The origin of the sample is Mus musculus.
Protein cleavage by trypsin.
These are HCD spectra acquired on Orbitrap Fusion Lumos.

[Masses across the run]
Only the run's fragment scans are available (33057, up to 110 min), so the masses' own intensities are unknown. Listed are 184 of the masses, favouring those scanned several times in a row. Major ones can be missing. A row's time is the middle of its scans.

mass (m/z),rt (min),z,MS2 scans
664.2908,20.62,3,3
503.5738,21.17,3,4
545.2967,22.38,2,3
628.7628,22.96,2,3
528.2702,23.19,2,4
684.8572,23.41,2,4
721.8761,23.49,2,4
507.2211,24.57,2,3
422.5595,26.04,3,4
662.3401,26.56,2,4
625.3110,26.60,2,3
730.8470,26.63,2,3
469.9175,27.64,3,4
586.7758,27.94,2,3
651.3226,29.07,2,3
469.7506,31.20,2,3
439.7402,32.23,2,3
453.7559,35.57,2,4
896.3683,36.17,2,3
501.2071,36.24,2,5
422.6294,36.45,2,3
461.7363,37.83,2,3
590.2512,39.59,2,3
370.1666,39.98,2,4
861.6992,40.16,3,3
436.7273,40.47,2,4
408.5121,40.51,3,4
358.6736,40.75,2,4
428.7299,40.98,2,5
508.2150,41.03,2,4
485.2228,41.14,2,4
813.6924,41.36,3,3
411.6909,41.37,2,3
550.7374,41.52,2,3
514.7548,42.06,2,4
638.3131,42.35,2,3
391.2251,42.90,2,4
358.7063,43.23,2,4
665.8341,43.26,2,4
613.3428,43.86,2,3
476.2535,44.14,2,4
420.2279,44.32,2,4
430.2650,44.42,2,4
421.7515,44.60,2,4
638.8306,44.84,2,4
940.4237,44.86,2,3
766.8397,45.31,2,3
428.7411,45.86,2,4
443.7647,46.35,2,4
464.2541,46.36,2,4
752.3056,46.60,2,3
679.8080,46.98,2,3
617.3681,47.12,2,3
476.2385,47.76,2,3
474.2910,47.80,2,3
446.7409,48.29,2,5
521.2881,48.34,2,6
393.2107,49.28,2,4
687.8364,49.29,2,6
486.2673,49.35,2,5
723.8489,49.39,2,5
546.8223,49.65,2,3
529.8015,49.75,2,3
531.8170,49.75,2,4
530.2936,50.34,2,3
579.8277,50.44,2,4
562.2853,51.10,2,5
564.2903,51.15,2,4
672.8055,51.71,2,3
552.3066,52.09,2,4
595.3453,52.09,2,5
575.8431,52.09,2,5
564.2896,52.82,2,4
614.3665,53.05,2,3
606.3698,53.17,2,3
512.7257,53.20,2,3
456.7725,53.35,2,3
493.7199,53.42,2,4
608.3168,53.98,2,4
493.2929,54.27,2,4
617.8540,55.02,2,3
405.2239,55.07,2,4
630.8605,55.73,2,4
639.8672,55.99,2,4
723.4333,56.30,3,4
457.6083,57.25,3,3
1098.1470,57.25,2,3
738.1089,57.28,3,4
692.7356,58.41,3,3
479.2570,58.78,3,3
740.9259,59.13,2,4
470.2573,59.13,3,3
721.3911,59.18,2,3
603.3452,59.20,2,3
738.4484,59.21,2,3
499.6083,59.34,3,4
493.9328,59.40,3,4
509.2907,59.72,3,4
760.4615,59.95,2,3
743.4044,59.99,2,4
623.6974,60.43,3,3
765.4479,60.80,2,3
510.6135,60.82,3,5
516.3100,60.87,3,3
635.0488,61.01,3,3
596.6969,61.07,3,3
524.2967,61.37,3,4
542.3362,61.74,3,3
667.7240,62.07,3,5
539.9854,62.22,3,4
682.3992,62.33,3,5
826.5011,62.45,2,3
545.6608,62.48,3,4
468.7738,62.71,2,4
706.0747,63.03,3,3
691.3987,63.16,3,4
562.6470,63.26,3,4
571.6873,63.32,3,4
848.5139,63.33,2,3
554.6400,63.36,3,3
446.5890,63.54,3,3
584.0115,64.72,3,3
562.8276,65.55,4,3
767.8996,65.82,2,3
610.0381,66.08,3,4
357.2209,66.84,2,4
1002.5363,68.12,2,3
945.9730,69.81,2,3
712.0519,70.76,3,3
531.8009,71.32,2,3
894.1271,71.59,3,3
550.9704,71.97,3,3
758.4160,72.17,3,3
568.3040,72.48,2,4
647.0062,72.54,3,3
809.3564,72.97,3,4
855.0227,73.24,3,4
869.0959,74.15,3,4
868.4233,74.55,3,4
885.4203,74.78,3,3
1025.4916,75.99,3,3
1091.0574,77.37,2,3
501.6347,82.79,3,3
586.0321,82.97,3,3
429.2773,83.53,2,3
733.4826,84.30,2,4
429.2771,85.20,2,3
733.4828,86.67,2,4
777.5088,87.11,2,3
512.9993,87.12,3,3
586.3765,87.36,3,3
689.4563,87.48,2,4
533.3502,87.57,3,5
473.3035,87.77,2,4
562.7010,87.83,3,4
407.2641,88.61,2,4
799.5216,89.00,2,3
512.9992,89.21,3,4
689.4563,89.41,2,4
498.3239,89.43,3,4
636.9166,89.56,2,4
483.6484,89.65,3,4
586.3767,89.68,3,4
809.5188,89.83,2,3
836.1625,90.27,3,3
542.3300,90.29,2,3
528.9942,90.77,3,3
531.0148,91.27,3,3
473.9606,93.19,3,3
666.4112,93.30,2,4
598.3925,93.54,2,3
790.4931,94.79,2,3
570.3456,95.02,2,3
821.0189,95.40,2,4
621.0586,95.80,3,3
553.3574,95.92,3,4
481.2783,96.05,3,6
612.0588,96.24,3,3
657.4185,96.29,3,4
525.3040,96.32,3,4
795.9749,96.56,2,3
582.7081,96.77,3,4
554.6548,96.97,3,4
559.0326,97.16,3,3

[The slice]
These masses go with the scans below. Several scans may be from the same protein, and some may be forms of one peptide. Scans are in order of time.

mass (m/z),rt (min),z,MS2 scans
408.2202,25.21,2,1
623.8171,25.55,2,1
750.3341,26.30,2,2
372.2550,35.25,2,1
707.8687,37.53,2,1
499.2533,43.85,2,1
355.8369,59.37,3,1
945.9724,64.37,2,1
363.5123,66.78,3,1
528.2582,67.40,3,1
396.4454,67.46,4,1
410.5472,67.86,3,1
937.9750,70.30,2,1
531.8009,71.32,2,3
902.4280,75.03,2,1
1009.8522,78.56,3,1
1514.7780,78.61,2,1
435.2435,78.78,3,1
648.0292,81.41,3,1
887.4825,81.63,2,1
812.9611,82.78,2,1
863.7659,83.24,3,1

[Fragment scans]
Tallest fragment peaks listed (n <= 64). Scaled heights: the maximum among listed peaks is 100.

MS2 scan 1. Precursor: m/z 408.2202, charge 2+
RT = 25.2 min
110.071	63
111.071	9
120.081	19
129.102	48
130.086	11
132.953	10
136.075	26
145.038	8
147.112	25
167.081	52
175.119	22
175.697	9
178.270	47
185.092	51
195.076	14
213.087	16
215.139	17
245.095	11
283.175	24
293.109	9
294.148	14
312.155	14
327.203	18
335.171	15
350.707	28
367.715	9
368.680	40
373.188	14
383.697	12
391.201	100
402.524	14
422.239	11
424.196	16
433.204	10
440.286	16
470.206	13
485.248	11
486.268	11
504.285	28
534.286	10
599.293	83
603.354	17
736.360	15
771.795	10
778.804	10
Peak assignments:
m/z 147.112: y_1 +K
m/z 294.148: y_2 +M[Oxidation]
m/z 391.201: y_3 +P
m/z 504.285: y_4 +L
m/z 603.354: y_5 +V
m/z 350.707: y_6++ +P
m/z 213.087: b_2 +DP
m/z 312.155: b_3 +V
m/z 129.102: y_1-H2O
m/z 130.086: y_1-NH3
m/z 327.203: y_3-CH4SO
m/z 373.188: y_3-H2O
m/z 440.286: y_4-CH4SO
m/z 195.076: b_2-H2O
m/z 185.092: a_2
Best match: DPVLPM[Oxidation]K
Probability: 99%
Source protein: Sister chromatid cohesion protein PDS5 homolog A (Pds5a, Q6A026)

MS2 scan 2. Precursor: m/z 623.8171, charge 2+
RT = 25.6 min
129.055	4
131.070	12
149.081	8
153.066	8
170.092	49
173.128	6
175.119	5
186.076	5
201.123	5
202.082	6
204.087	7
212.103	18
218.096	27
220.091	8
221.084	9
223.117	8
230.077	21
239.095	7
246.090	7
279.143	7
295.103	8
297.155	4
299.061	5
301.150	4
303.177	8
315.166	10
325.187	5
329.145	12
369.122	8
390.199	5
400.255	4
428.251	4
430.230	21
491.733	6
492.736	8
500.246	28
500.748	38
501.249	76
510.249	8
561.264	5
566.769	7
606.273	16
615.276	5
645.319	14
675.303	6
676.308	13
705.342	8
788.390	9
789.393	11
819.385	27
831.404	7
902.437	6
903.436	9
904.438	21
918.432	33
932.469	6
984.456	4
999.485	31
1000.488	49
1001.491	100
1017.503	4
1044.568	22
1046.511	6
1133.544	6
Peak assignments:
m/z 390.199: y_4
m/z 606.273: y_6 +SE
m/z 705.342: y_7 +V
m/z 819.385: y_8 +N
m/z 932.469: y_9 +I
m/z 1046.511: y_10 +N
m/z 1133.544: y_11 +S
m/z 201.123: b_2 +LS
m/z 315.166: b_3 +N
m/z 428.251: b_4 +I
m/z 301.150: y_3-H2O
m/z 297.155: b_3-H2O
m/z 173.128: a_2
m/z 400.255: a_4
Best match: LSNINVSEADGK
Probability: 90%
Source protein: Condensin complex subunit 2 (Ncaph, Q8C156)

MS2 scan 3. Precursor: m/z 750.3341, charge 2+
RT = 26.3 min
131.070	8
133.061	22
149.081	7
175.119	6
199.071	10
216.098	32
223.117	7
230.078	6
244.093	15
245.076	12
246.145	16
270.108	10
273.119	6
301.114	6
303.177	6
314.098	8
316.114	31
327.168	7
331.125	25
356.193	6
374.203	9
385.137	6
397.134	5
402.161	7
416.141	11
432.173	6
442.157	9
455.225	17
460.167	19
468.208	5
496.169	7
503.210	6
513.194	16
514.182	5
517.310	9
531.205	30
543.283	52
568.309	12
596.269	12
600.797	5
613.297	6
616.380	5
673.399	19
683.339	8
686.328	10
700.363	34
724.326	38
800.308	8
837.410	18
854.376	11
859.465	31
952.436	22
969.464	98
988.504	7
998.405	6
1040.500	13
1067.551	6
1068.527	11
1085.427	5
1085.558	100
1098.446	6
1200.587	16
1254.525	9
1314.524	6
Peak assignments:
m/z 133.061: y_1 +N
m/z 246.145: y_2 +L
m/z 374.203: y_3 +Q
m/z 700.363: y_6 +PTQ
m/z 969.464: y_9 +PGD
m/z 1040.500: y_10 +A
m/z 216.098: b_2 +SQ
m/z 331.125: b_3 +D
m/z 460.167: b_4 +E
m/z 531.205: b_5 +A
m/z 800.308: b_8 +PGD
m/z 998.405: b_10 +PT
m/z 1254.525: b_12 +QQ
m/z 356.193: y_3-H2O
m/z 683.339: y_6-NH3
m/z 952.436: y_9-NH3
m/z 199.071: b_2-NH3
m/z 314.098: b_3-NH3
m/z 442.157: b_4-H2O
m/z 513.194: b_5-H2O
m/z 514.182: b_5-NH3
m/z 432.173: a_4
m/z 503.210: a_5
m/z 244.093: QD internal
m/z 245.076: DE internal
m/z 270.108: PGD internal
m/z 316.114: DEA internal
m/z 327.168: PTQ internal
m/z 455.225: PTQQ internal
m/z 468.208: PGDPT internal
m/z 568.309: PTQQL internal
m/z 596.269: PGDPTQ internal
Best match: SQDEAPGDPTQQLN
Probability: 99%
Source protein: Fermitin family homolog 3 (Fermt3, Q8K1B8)

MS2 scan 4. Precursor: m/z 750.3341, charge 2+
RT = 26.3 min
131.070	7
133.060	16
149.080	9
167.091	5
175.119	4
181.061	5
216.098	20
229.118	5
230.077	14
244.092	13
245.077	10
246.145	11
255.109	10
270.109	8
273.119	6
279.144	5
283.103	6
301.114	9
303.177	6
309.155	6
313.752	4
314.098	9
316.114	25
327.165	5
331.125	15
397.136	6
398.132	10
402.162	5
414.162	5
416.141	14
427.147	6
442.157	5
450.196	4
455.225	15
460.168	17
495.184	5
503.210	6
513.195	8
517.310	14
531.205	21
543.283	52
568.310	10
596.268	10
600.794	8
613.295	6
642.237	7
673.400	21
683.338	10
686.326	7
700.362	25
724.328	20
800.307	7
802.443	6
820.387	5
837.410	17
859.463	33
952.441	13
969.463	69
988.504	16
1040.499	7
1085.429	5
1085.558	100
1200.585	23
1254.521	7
The same precursor as scan 3 and at about the same time. Recurring here: scan 3's b_5, b_8, b_12, y_1, y_2, y_6, y_9 and y_10.
Peak assignments:
m/z 133.060: y_1 +N
m/z 246.145: y_2 +L
m/z 700.362: y_6
m/z 969.463: y_9 +PGD
m/z 1040.499: y_10 +A
m/z 216.098: b_2 +SQ
m/z 331.125: b_3 +D
m/z 460.168: b_4 +E
m/z 531.205: b_5 +A
m/z 800.307: b_8 +PGD
m/z 1254.521: b_12
m/z 229.118: y_2-NH3
m/z 683.338: y_6-NH3
m/z 952.441: y_9-NH3
m/z 314.098: b_3-NH3
m/z 442.157: b_4-H2O
m/z 513.195: b_5-H2O
m/z 503.210: a_5
m/z 270.109: PGD internal
m/z 309.155: PTQ-H2O internal
m/z 316.114: DEA internal
m/z 327.165: PTQ internal
m/z 455.225: PTQQ internal
m/z 568.310: PTQQL internal
m/z 596.268: PGDPTQ internal
Best match: SQDEAPGDPTQQLN
Probability: 99%
Source protein: Fermitin family homolog 3 (Fermt3, Q8K1B8)

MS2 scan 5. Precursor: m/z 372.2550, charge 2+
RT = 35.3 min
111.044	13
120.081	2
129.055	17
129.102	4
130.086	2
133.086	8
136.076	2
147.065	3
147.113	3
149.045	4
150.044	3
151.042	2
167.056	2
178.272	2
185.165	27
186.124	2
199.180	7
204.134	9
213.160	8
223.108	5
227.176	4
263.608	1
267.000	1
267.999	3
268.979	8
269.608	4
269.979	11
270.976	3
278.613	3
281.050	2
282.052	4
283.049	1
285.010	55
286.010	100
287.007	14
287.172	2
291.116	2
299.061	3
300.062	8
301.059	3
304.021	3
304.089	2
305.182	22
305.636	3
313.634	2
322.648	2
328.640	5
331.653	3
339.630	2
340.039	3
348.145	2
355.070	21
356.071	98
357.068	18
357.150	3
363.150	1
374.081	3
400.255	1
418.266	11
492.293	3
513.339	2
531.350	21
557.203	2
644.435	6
Peak assignments:
m/z 147.113: y_1 +K
m/z 204.134: y_2 +G
m/z 305.182: y_3 +T
m/z 418.266: y_4 +L
m/z 531.350: y_5 +L
m/z 644.435: y_6 +L
m/z 213.160: b_2 +VL
m/z 129.102: y_1-H2O
m/z 130.086: y_1-NH3
m/z 186.124: y_2-H2O
m/z 287.172: y_3-H2O
m/z 400.255: y_4-H2O
m/z 513.339: y_5-H2O
m/z 185.165: a_2
Best match: VLLLTGK
Probability: 99%
Source protein: Sister chromatid cohesion protein PDS5 homolog A (Pds5a, Q6A026) (or a close relative)

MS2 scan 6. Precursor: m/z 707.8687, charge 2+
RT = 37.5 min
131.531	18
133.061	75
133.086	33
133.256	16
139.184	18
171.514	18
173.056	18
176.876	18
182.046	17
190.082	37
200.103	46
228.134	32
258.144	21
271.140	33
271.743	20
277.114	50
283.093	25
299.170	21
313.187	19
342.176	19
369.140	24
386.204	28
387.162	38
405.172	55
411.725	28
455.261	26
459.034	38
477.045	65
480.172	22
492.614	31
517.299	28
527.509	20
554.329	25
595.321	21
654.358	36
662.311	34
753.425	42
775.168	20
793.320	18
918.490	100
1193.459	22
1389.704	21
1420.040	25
Peak assignments:
m/z 133.061: y_1 +N
m/z 190.082: y_2 +G
m/z 277.114: y_3 +S
m/z 405.172: y_4 +Q
m/z 662.311: y_7 +SAV
m/z 200.103: b_2 +AQ
m/z 271.140: b_3 +A
m/z 342.176: b_4 +A
m/z 455.261: b_5 +L
m/z 654.358: b_7 +QA
m/z 753.425: b_8 +V
m/z 173.056: y_2-NH3
m/z 387.162: y_4-H2O
m/z 258.144: AVS internal
m/z 299.170: QAV internal
m/z 313.187: ALQ internal
m/z 386.204: QAVS internal
Best match: AQAALQAVSAVQSGN
Probability: 99%
Source protein: Polypyrimidine tract-binding protein 3 (Ptbp3, Q8BHD7)

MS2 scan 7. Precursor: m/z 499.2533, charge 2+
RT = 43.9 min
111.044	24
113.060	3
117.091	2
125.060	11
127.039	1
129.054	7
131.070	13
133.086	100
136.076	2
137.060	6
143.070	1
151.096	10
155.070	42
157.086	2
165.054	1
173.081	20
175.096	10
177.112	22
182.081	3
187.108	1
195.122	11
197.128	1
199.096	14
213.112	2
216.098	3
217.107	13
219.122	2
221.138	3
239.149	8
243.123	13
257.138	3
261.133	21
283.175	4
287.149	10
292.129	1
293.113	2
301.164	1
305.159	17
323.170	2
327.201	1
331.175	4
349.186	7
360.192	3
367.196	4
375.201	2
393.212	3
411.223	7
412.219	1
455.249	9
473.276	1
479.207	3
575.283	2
Peak assignments:
m/z 182.081: y_1 +Y
m/z 216.098: b_2 +SQ
m/z 412.219: b_4 +PV
m/z 575.283: b_5 +Y
m/z 292.129: y_2-H2O
m/z 293.113: y_2-NH3
m/z 136.076: imm Y
Best match: SQPVYIQY
Probability: 60%
Other possibilities: another sequence or form (40%)
Source protein: Polypyrimidine tract-binding protein 3 (Ptbp3, Q8BHD7), if the peptide is right

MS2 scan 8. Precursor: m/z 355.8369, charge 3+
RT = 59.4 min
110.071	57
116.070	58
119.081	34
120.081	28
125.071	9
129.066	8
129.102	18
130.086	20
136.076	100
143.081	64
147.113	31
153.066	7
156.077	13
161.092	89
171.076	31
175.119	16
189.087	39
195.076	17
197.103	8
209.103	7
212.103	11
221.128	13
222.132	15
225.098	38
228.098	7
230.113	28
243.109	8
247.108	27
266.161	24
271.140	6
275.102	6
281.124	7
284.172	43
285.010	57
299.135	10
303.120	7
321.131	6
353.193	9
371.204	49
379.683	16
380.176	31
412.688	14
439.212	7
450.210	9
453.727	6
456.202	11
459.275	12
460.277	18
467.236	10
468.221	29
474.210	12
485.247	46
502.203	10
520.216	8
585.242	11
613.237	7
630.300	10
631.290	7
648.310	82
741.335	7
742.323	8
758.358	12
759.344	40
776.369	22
Peak assignments:
m/z 147.113: y_1 +K
m/z 284.172: y_2 +H
m/z 371.204: y_3 +S
m/z 485.247: y_4 +N
m/z 648.310: y_5 +Y
m/z 776.369: y_6 +Q
m/z 439.212: y_7++ +T
m/z 189.087: b_2 +TS
m/z 129.102: y_1-H2O
m/z 130.086: y_1-NH3
m/z 266.161: y_2-H2O
m/z 353.193: y_3-H2O
m/z 467.236: y_4-H2O
m/z 468.221: y_4-NH3
m/z 630.300: y_5-H2O
m/z 631.290: y_5-NH3
m/z 758.358: y_6-H2O
m/z 759.344: y_6-NH3
m/z 379.683: y_6-H2O++
m/z 380.176: y_6-NH3++
m/z 474.210: y_8-NH3++
m/z 171.076: b_2-H2O
m/z 161.092: a_2
m/z 197.103: SH-CO internal
m/z 212.103: TQ-H2O internal
m/z 225.098: SH internal
m/z 230.113: TQ internal
m/z 502.203: YNSH internal
m/z 110.071: imm H
m/z 136.076: imm Y
Best match: TSTQYNSHK
Probability: 99%

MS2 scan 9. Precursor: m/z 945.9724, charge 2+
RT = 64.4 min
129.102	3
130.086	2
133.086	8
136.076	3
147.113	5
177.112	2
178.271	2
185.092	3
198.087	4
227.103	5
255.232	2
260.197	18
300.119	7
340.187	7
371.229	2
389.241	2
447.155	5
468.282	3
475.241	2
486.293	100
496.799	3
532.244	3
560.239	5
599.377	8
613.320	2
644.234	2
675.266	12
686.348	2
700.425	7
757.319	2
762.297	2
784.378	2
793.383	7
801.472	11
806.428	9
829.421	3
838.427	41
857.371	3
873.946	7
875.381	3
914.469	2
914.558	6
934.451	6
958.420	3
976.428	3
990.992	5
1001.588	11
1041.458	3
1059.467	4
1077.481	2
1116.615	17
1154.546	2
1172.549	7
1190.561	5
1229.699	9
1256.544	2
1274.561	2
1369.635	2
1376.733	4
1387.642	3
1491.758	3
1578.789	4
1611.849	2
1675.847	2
Peak assignments:
m/z 147.113: y_1 +K
m/z 260.197: y_2 +L
m/z 389.241: y_3 +E
m/z 486.293: y_4 +P
m/z 599.377: y_5 +I
m/z 700.425: y_6 +T
m/z 801.472: y_7 +T
m/z 914.558: y_8 +L
m/z 1001.588: y_9 +S
m/z 1116.615: y_10 +D
m/z 1229.699: y_11 +L
m/z 1376.733: y_12 +M[Oxidation]
m/z 1491.758: y_13 +D
m/z 1578.789: y_14 +S
m/z 1675.847: y_15 +P
m/z 838.427: y_15++
m/z 873.946: y_16++ +A
m/z 129.102: y_1-H2O
m/z 130.086: y_1-NH3
m/z 371.229: y_3-H2O
m/z 468.282: y_4-H2O
m/z 1611.849: y_15-CH4SO
m/z 806.428: y_15-CH4SO++
m/z 829.421: y_15-H2O++
m/z 198.087: b_3-H2O
m/z 644.234: b_7-H2O
m/z 757.319: b_8-H2O
m/z 1274.561: b_13-H2O
m/z 1387.642: b_14-H2O
m/z 185.092: PS internal
m/z 227.103: PE internal
m/z 300.119: PSD internal
m/z 340.187: IPE internal
m/z 447.155: PSDM[Oxidation] internal
m/z 560.239: PSDM[Oxidation]L internal
m/z 675.266: PSDM[Oxidation]LD internal
Best match: GSAPSDM[Oxidation]LDSLTTIPELK
Probability: 99%
Source protein: Fermitin family homolog 3 (Fermt3, Q8K1B8)

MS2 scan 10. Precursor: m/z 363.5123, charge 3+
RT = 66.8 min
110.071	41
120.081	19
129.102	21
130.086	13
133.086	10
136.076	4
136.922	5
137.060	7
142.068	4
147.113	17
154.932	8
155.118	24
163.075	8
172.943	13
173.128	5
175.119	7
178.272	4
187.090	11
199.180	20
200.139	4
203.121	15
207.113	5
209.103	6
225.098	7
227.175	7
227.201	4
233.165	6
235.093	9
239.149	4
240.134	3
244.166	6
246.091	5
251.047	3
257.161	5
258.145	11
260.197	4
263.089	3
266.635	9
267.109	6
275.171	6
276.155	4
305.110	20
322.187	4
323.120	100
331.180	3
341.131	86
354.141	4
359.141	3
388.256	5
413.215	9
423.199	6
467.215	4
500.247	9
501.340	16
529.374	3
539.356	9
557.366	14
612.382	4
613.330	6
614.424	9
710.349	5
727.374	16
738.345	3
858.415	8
Peak assignments:
m/z 147.113: y_1 +K
m/z 276.155: y_2 +E
m/z 413.215: y_3 +H
m/z 207.113: y_3++
m/z 500.247: y_4 +S
m/z 613.330: y_5 +L
m/z 727.374: y_6 +N
m/z 858.415: y_7 +M
m/z 129.102: y_1-H2O
m/z 130.086: y_1-NH3
m/z 258.145: y_2-H2O
m/z 710.349: y_6-NH3
m/z 203.121: a_2
m/z 354.141: SHE internal
m/z 110.071: imm H
Best match: VMMNLSHEK
Probability: 99%
Source protein: Tyrosine-protein kinase BTK (Btk, P35991)

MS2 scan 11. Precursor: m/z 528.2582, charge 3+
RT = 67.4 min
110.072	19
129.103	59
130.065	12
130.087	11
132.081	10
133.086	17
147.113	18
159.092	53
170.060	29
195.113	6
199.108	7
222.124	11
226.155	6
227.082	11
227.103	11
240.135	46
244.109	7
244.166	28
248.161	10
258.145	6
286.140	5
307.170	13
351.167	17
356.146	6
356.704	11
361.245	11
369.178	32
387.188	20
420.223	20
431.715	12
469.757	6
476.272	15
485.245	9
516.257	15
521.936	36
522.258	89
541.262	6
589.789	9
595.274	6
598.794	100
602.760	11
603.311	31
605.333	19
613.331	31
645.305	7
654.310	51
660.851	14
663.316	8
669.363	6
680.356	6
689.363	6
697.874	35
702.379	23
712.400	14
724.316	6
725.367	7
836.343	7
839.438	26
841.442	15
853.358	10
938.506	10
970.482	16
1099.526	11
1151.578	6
Peak assignments:
m/z 147.113: y_1 +K
m/z 248.161: y_2 +T
m/z 361.245: y_3 +L
m/z 476.272: y_4 +D
m/z 613.331: y_5 +H
m/z 307.170: y_5++
m/z 712.400: y_6 +V
m/z 356.704: y_6++
m/z 841.442: y_7 +E
m/z 970.482: y_8 +E
m/z 1099.526: y_9 +E
m/z 598.794: y_10++ +P
m/z 663.316: y_11++ +E
m/z 485.245: y_12+++ +K
m/z 258.145: b_2 +EK
m/z 387.188: b_3 +E
m/z 129.103: y_1-H2O
m/z 130.087: y_1-NH3
m/z 541.262: y_9-H2O++
m/z 589.789: y_10-H2O++
m/z 654.310: y_11-H2O++
m/z 240.135: b_2-H2O
m/z 369.178: b_3-H2O
m/z 595.274: b_5-H2O
m/z 724.316: b_6-H2O
m/z 853.358: b_7-H2O
m/z 602.760: b_10-H2O++
m/z 522.258: precursor-H2O+++
m/z 199.108: EP-CO internal
m/z 227.103: EP internal
m/z 356.146: EPE internal
m/z 110.072: imm H
Best match: EKEPEEEVHDLTK
Probability: 99%
Source protein: Fermitin family homolog 3 (Fermt3, Q8K1B8)

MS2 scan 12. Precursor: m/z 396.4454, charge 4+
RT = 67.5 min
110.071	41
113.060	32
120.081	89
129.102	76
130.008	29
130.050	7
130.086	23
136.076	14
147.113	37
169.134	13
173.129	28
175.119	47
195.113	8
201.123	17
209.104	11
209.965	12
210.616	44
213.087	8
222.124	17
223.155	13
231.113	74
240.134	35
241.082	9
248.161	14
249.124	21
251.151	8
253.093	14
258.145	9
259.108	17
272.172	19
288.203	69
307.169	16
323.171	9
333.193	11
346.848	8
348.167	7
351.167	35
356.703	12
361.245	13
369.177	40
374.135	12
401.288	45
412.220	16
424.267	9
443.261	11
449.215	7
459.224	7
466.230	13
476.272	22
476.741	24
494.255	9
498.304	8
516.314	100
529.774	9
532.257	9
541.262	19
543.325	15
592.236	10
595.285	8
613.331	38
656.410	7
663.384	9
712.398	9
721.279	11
The same neutral mass as scan 11, at another charge and at about the same time. The peaks in common include scan 11's y_1, y_2, y_3, y_4, y_5, y_5++, y_6 and y_6++.
Peak assignments:
m/z 147.113: y_1 +K
m/z 248.161: y_2 +T
m/z 361.245: y_3 +L
m/z 476.272: y_4 +D
m/z 613.331: y_5 +H
m/z 307.169: y_5++
m/z 712.398: y_6 +V
m/z 356.703: y_6++
m/z 258.145: b_2 +EK
m/z 129.102: y_1-H2O
m/z 130.086: y_1-NH3
m/z 412.220: y_7-H2O++
m/z 476.741: y_8-H2O++
m/z 541.262: y_9-H2O++
m/z 240.134: b_2-H2O
m/z 369.177: b_3-H2O
m/z 466.230: b_4-H2O
m/z 110.071: imm H
Best match: EKEPEEEVHDLTK
Probability: 99%
Source protein: Fermitin family homolog 3 (Fermt3, Q8K1B8)

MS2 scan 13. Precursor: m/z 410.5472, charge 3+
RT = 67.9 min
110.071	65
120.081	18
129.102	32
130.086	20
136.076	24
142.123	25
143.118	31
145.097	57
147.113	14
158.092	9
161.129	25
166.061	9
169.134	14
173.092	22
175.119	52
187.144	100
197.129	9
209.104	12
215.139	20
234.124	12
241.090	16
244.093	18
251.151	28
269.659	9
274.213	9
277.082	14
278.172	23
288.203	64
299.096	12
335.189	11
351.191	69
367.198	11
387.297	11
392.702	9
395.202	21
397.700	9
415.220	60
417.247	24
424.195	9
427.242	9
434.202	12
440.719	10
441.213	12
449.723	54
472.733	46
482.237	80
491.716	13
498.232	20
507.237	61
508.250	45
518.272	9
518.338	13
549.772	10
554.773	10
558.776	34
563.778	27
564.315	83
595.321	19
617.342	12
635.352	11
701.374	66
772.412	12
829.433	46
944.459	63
Peak assignments:
m/z 175.119: y_1 +R
m/z 288.203: y_2 +L
m/z 417.247: y_3 +E
m/z 564.315: y_4 +F
m/z 701.374: y_5 +H
m/z 351.191: y_5++
m/z 772.412: y_6 +A
m/z 829.433: y_7 +G
m/z 415.220: y_7++
m/z 944.459: y_8 +D
m/z 472.733: y_8++
m/z 508.250: y_9++ +A
m/z 558.776: y_10++ +T
m/z 215.139: b_2 +IT
m/z 158.092: y_1-NH3
m/z 549.772: y_10-H2O++
m/z 197.129: b_2-H2O
m/z 187.144: a_2
m/z 145.097: TA-CO internal
m/z 173.092: TA internal
m/z 209.104: AH internal
m/z 244.093: ADG internal
m/z 110.071: imm H
m/z 120.081: imm F
Best match: ITADGAHFELR
Probability: 99%
Source protein: Calcium homeostasis endoplasmic reticulum protein (Cherp, Q8CGZ0)

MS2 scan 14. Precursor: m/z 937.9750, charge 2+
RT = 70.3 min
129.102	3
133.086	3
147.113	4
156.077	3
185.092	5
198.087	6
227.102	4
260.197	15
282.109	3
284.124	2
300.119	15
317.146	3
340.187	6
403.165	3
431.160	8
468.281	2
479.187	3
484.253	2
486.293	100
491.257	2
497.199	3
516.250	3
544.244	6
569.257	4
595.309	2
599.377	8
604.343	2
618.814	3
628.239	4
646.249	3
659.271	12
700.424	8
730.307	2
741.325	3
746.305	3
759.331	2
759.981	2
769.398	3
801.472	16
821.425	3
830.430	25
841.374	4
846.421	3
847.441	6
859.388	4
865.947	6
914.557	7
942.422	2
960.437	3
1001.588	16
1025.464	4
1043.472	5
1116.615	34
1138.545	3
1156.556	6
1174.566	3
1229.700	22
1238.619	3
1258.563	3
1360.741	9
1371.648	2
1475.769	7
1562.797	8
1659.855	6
Compared with scan 9, the neutral mass is about 15.99 Da lighter. The peaks in common include that scan's y_4, y_5, y_6, y_7, y_8, y_9, y_10 and y_11. Moved by the same mass, divided by the ion's charge: that scan's y_12 to 1360.741, y_13 to 1475.769, y_14 to 1562.797, y_15 to 1659.855, y_15++ to 830.430.
Peak assignments:
m/z 147.113: y_1 +K
m/z 260.197: y_2 +L
m/z 486.293: y_4 +PE
m/z 599.377: y_5 +I
m/z 700.424: y_6 +T
m/z 801.472: y_7 +T
m/z 914.557: y_8 +L
m/z 1001.588: y_9 +S
m/z 1116.615: y_10 +D
m/z 1229.700: y_11 +L
m/z 1360.741: y_12 +M
m/z 1475.769: y_13 +D
m/z 1562.797: y_14 +S
m/z 1659.855: y_15 +P
m/z 830.430: y_15++
m/z 865.947: y_16++ +A
m/z 646.249: b_7
m/z 759.331: b_8 +L
m/z 129.102: y_1-H2O
m/z 468.281: y_4-H2O
m/z 821.425: y_15-H2O++
m/z 198.087: b_3-H2O
m/z 497.199: b_6-H2O
m/z 628.239: b_7-H2O
m/z 741.325: b_8-H2O
m/z 1258.563: b_13-H2O
m/z 1371.648: b_14-H2O
m/z 185.092: PS internal
m/z 227.102: PE internal
m/z 282.109: PSD-H2O internal
m/z 300.119: PSD internal
m/z 340.187: IPE internal
m/z 431.160: PSDM internal
m/z 544.244: PSDML internal
m/z 659.271: PSDMLD internal
Best match: GSAPSDMLDSLTTIPELK
Probability: 99%
Source protein: Fermitin family homolog 3 (Fermt3, Q8K1B8)

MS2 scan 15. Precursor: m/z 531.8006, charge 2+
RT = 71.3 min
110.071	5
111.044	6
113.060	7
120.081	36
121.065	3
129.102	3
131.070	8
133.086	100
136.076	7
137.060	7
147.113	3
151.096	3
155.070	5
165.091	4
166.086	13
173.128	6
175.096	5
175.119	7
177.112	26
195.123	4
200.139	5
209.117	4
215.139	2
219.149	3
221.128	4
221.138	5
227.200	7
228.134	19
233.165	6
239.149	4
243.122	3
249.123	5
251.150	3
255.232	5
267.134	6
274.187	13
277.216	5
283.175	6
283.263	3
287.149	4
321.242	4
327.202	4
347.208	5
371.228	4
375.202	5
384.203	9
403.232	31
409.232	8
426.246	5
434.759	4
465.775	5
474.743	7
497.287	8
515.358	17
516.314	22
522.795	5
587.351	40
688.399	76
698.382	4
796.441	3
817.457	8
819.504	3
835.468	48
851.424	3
Peak assignments:
m/z 175.119: y_1 +R
m/z 274.187: y_2 +V
m/z 403.232: y_3 +E
m/z 516.314: y_4 +L
m/z 587.351: y_5 +A
m/z 688.399: y_6 +T
m/z 835.468: y_7 +F
m/z 228.134: b_3 +GGL
m/z 375.202: b_4 +F
m/z 817.457: y_7-H2O
m/z 409.232: y_7-H2O++
m/z 465.775: y_8-H2O++
m/z 200.139: a_3
m/z 347.208: a_4
m/z 522.795: precursor-H2O++
m/z 221.128: FT-CO internal
m/z 249.123: FT internal
m/z 120.081: imm F
Best match: GGLFTALEVR
Probability: 99%
Source protein: Chromodomain-helicase-DNA-binding protein 1-like (Chd1l, Q9CXF7)

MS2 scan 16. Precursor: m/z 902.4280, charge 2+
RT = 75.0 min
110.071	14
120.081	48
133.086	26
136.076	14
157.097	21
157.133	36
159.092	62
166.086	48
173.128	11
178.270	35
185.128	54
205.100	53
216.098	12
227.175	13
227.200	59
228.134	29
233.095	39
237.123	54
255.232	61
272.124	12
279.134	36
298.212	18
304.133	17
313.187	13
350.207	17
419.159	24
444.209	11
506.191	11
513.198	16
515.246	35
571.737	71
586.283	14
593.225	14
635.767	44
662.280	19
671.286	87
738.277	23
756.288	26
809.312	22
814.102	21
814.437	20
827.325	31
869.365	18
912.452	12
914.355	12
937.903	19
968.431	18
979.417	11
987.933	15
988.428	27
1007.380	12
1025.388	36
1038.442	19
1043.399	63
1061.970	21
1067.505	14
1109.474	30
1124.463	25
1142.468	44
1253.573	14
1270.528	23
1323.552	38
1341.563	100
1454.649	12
Peak assignments:
m/z 166.086: y_1 +F
m/z 237.123: y_2 +A
m/z 350.207: y_3 +L
m/z 233.095: b_2 +TM
m/z 304.133: b_3 +A
m/z 419.159: b_4 +D
m/z 506.191: b_5 +S
m/z 593.225: b_6 +S
m/z 756.288: b_7 +Y
m/z 827.325: b_8 +A
m/z 914.355: b_9 +S
m/z 1043.399: b_10 +E
m/z 1142.468: b_11 +V
m/z 1270.528: b_12 +Q
m/z 1341.563: b_13 +A
m/z 1454.649: b_14 +I
m/z 738.277: b_7-H2O
m/z 809.312: b_8-H2O
m/z 1025.388: b_10-H2O
m/z 1124.463: b_11-H2O
m/z 1323.552: b_13-H2O
m/z 205.100: a_2
m/z 157.133: AI-CO internal
m/z 185.128: AI internal
m/z 227.175: IL internal
m/z 228.134: VQ internal
m/z 298.212: AIL internal
m/z 313.187: QAI internal
m/z 444.209: SEVQ internal
m/z 120.081: imm F
m/z 136.076: imm Y
Best match: TMADSSYASEVQAILAF
Probability: 99%
Source protein: Fermitin family homolog 3 (Fermt3, Q8K1B8)

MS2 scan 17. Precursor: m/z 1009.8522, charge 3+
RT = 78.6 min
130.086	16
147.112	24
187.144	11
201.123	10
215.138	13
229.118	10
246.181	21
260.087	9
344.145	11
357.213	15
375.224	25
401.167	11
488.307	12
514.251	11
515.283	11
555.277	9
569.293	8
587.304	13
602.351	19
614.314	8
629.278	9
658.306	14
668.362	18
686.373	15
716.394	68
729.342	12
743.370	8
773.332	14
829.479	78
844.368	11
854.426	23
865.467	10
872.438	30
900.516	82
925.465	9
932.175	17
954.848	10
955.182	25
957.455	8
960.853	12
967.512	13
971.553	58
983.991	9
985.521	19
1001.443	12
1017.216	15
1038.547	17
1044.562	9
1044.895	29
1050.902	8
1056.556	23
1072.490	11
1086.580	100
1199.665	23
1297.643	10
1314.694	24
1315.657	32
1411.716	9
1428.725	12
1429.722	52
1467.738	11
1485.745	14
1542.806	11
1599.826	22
Peak assignments:
m/z 147.112: y_1 +K
m/z 246.181: y_2 +V
m/z 375.224: y_3 +E
m/z 488.307: y_4 +L
m/z 602.351: y_5 +N
m/z 716.394: y_6 +N
m/z 829.479: y_7 +L
m/z 900.516: y_8 +A
m/z 971.553: y_9 +A
m/z 1086.580: y_10 +D
m/z 1199.665: y_11 +L
m/z 1314.694: y_12 +D
m/z 1429.722: y_13 +D
m/z 1542.806: y_14 +L
m/z 1599.826: y_15 +G
m/z 215.138: b_2 +LT
m/z 587.304: b_6
m/z 686.373: b_7 +V
m/z 872.438: b_9 +GE
m/z 985.521: b_10 +L
m/z 1056.556: b_11 +A
m/z 1428.725: b_15
m/z 1485.745: b_16 +G
m/z 130.086: y_1-NH3
m/z 357.213: y_3-H2O
m/z 1411.716: y_13-H2O
m/z 569.293: b_6-H2O
m/z 668.362: b_7-H2O
m/z 854.426: b_9-H2O
m/z 967.512: b_10-H2O
m/z 1038.547: b_11-H2O
m/z 1467.738: b_16-H2O
m/z 187.144: a_2
m/z 201.123: LS internal
m/z 229.118: DL internal
m/z 260.087: SGD internal
m/z 344.145: LDD internal
m/z 401.167: DVGE internal
Best match: LTLSGDVGELASGDLGLDDLDAALNNLEVK
Probability: 98%
Source protein: Fermitin family homolog 3 (Fermt3, Q8K1B8)

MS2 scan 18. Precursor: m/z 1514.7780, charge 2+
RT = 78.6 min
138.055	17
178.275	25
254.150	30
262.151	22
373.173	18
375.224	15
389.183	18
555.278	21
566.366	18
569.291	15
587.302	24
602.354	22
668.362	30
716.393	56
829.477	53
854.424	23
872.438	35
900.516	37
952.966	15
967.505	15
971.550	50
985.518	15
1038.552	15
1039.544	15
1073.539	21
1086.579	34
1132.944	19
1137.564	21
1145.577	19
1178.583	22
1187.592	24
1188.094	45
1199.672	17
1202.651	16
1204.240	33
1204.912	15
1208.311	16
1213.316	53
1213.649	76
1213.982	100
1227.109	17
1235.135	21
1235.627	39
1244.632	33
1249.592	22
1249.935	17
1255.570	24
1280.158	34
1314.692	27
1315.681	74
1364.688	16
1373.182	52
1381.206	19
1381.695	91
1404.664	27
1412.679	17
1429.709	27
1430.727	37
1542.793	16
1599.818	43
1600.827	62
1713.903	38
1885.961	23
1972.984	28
Peak assignments:
m/z 375.224: y_3 +EVK
m/z 602.354: y_5 +NL
m/z 716.393: y_6 +N
m/z 829.477: y_7 +L
m/z 900.516: y_8 +A
m/z 971.550: y_9 +A
m/z 1086.579: y_10 +D
m/z 1199.672: y_11 +L
m/z 1314.692: y_12 +D
m/z 1429.709: y_13 +D
m/z 1542.793: y_14 +L
m/z 1599.818: y_15 +G
m/z 587.302: b_6
m/z 872.438: b_9 +VGE
m/z 985.518: b_10 +L
m/z 1412.679: y_13-NH3
m/z 569.291: b_6-H2O
m/z 668.362: b_7-H2O
m/z 854.424: b_9-H2O
m/z 967.505: b_10-H2O
m/z 1038.552: b_11-H2O
m/z 373.173: LSGD internal
m/z 1600.827: y_15 13C
Best match: LTLSGDVGELASGDLGLDDLDAALNNLEVK picked at isotope +1
Probability: 99%
Source protein: Fermitin family homolog 3 (Fermt3, Q8K1B8)

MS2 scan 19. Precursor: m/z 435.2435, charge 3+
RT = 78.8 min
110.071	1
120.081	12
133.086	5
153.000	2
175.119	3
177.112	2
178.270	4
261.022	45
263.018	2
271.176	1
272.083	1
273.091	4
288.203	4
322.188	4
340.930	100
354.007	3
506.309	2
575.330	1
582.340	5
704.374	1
Peak assignments:
m/z 175.119: y_1 +R
m/z 288.203: y_2 +L
m/z 582.340: y_4 +FF
m/z 322.188: b_3 +ALH
m/z 506.309: b_5 +LA
m/z 271.176: y_2-NH3
m/z 575.330: b_6-H2O
m/z 704.374: b_7-H2O
m/z 110.071: imm H
m/z 120.081: imm F
Best match: ALHLASEFFLR
Probability: 98%
Source protein: Sister chromatid cohesion protein PDS5 homolog A (Pds5a, Q6A026)

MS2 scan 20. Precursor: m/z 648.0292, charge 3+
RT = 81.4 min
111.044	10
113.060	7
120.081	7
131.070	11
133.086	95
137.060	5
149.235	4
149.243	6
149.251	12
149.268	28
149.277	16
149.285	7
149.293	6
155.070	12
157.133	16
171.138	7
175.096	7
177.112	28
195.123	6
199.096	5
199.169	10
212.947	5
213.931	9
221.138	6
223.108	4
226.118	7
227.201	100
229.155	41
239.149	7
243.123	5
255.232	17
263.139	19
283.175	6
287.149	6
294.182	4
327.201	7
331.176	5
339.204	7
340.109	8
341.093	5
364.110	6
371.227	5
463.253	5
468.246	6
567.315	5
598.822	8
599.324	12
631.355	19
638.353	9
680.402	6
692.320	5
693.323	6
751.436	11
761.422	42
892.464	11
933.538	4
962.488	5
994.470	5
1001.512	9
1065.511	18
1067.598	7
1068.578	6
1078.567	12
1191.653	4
Peak assignments:
m/z 294.182: y_2 +FK
m/z 761.422: y_6
m/z 892.464: y_7 +M
m/z 1078.567: y_9 +SV
m/z 1191.653: y_10 +L
m/z 638.353: b_6
m/z 751.436: b_7 +L
m/z 933.538: b_9-H2O
m/z 157.133: a_2
m/z 120.081: imm F
Best match: AIDPQLLLSVMPQLEFK
Probability: 85%
Other possibilities: another sequence or form (15%)
Source protein: Sister chromatid cohesion protein PDS5 homolog A (Pds5a, Q6A026)

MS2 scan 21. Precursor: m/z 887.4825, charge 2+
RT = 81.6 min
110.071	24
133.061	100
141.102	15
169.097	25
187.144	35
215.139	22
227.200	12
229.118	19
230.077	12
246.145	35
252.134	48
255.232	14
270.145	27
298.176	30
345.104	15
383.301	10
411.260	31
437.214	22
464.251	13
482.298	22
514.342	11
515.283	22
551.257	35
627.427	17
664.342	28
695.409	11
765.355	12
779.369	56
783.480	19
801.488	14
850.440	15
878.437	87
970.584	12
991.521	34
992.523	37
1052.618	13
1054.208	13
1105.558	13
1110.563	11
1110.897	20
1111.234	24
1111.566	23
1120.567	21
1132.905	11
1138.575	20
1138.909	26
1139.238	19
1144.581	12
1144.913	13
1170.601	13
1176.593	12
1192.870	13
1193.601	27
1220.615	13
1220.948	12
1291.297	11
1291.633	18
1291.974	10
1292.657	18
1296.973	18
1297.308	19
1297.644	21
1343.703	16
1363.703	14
Peak assignments:
m/z 464.251: y_4
m/z 850.440: y_7 +SLW
m/z 992.523: y_9 +AA
m/z 1193.601: y_11 +NS
m/z 1292.657: y_12 +V
m/z 1363.703: y_13 +A
m/z 298.176: b_3 +[Acetyl]-AAL
m/z 411.260: b_4 +L
m/z 482.298: b_5 +A
m/z 695.409: b_7 +VN
Best match: [Acetyl]-AALLAVNSAASLWGPYK
Probability: 99%
Source protein: Nucleoporin 205 (Nup205, B9EJ54)

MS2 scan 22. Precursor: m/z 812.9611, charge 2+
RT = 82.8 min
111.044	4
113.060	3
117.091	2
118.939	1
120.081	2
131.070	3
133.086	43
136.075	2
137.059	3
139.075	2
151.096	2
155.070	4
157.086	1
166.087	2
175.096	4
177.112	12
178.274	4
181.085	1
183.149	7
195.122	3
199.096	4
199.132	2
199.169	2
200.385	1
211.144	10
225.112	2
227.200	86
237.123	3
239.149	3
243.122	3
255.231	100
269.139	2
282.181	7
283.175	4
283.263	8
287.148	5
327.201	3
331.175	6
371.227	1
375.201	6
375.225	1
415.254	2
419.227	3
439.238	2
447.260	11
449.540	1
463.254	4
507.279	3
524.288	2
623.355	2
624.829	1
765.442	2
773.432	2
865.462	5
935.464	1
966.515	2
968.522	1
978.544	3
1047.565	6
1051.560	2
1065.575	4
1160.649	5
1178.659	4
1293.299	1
Peak assignments:
m/z 166.087: y_1 +F
m/z 237.123: y_2 +A
m/z 447.260: y_4 +PL
m/z 211.144: b_2 +LP
m/z 623.355: b_6
m/z 865.462: b_8 +QN
m/z 978.544: b_9 +L
m/z 1065.575: b_10 +S
m/z 1178.659: b_11 +I
m/z 1047.565: b_10-H2O
m/z 1160.649: b_11-H2O
m/z 183.149: a_2
m/z 120.081: imm F
Best match: LPPLMAQNLSIPLAF
Probability: 90%
Source protein: Condensin complex subunit 2 (Ncaph, Q8C156)

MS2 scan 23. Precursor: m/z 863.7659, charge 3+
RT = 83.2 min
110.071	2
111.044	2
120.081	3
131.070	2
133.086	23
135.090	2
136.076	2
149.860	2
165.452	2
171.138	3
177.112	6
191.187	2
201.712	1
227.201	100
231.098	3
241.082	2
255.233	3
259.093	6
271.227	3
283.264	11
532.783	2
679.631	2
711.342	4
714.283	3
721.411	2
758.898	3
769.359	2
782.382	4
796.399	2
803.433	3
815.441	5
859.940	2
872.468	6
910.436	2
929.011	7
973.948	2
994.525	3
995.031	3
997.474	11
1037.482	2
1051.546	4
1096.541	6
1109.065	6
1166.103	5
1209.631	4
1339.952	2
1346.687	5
Peak assignments:
m/z 711.342: y_7
m/z 782.382: y_8 +A
m/z 910.436: y_9 +Q
m/z 997.474: y_10 +S
m/z 1096.541: y_11 +V
m/z 1209.631: y_12 +L
m/z 1346.687: y_13 +H
m/z 758.898: y_15++ +AV
m/z 815.441: y_16++ +L
m/z 872.468: y_17++ +N
m/z 929.011: y_18++ +L
m/z 994.525: y_19++ +M
m/z 1051.546: y_20++ +N
m/z 1109.065: y_21++ +D
m/z 259.093: b_2 +EE
m/z 241.082: b_2-H2O
m/z 714.283: b_6-H2O
m/z 231.098: a_2
m/z 110.071: imm H
m/z 136.076: imm Y
m/z 995.031: y_19++ 13C
Best match: EELDNMLNLAVHLVSQASGTGAYR picked at isotope +1
Probability: 99%
Source protein: Integrator complex subunit 5 (Ints5, Q8CHT3)

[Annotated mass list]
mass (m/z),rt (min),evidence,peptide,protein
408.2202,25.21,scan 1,DPVLPM[Oxidation]K,Pds5a
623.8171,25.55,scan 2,LSNINVSEADGK,Ncaph
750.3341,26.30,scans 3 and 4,SQDEAPGDPTQQLN,Fermt3
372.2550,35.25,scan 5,VLLLTGK,Pds5a (or a close relative)
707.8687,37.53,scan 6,AQAALQAVSAVQSGN,Ptbp3
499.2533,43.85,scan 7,SQPVYIQY (uncertain),"Ptbp3, if the peptide is right"
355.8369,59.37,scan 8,TSTQYNSHK,-
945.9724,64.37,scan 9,GSAPSDM[Oxidation]LDSLTTIPELK,Fermt3
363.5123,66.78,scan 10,VMMNLSHEK,Btk
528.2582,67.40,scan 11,EKEPEEEVHDLTK,Fermt3
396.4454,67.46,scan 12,EKEPEEEVHDLTK,Fermt3
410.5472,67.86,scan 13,ITADGAHFELR,Cherp
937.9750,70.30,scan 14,GSAPSDMLDSLTTIPELK,Fermt3
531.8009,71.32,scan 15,GGLFTALEVR,Chd1l
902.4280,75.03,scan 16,TMADSSYASEVQAILAF,Fermt3
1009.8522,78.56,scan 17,LTLSGDVGELASGDLGLDDLDAALNNLEVK,Fermt3
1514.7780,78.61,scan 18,LTLSGDVGELASGDLGLDDLDAALNNLEVK picked at isotope +1,Fermt3
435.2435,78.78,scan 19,ALHLASEFFLR,Pds5a
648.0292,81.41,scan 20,AIDPQLLLSVMPQLEFK,Pds5a
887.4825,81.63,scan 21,[Acetyl]-AALLAVNSAASLWGPYK,Nup205
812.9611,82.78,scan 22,LPPLMAQNLSIPLAF,Ncaph
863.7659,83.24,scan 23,EELDNMLNLAVHLVSQASGTGAYR picked at isotope +1,Ints5

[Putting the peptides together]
- Scans 1, 5, 19 and 20: 4 peptides of Sister chromatid cohesion protein PDS5 homolog A (Pds5a, Q6A026). These scans cover residues 69-79, 273-289, 1099-1105 and 1127-1133 of its 1332 residues. 1 of the peptides could also come from a close relative.
- Scans 2 and 22: 2 peptides of Condensin complex subunit 2 (Ncaph, Q8C156). These scans cover residues 221-232 and 688-702 of its 731 residues.
- Scans 3, 4, 9, 11, 12, 14, 16, 17 and 18: 5 peptides of Fermitin family homolog 3 (Fermt3, Q8K1B8). These scans cover residues 154-166, 304-333, 336-353, 386-399 and 456-472 of its 665 residues.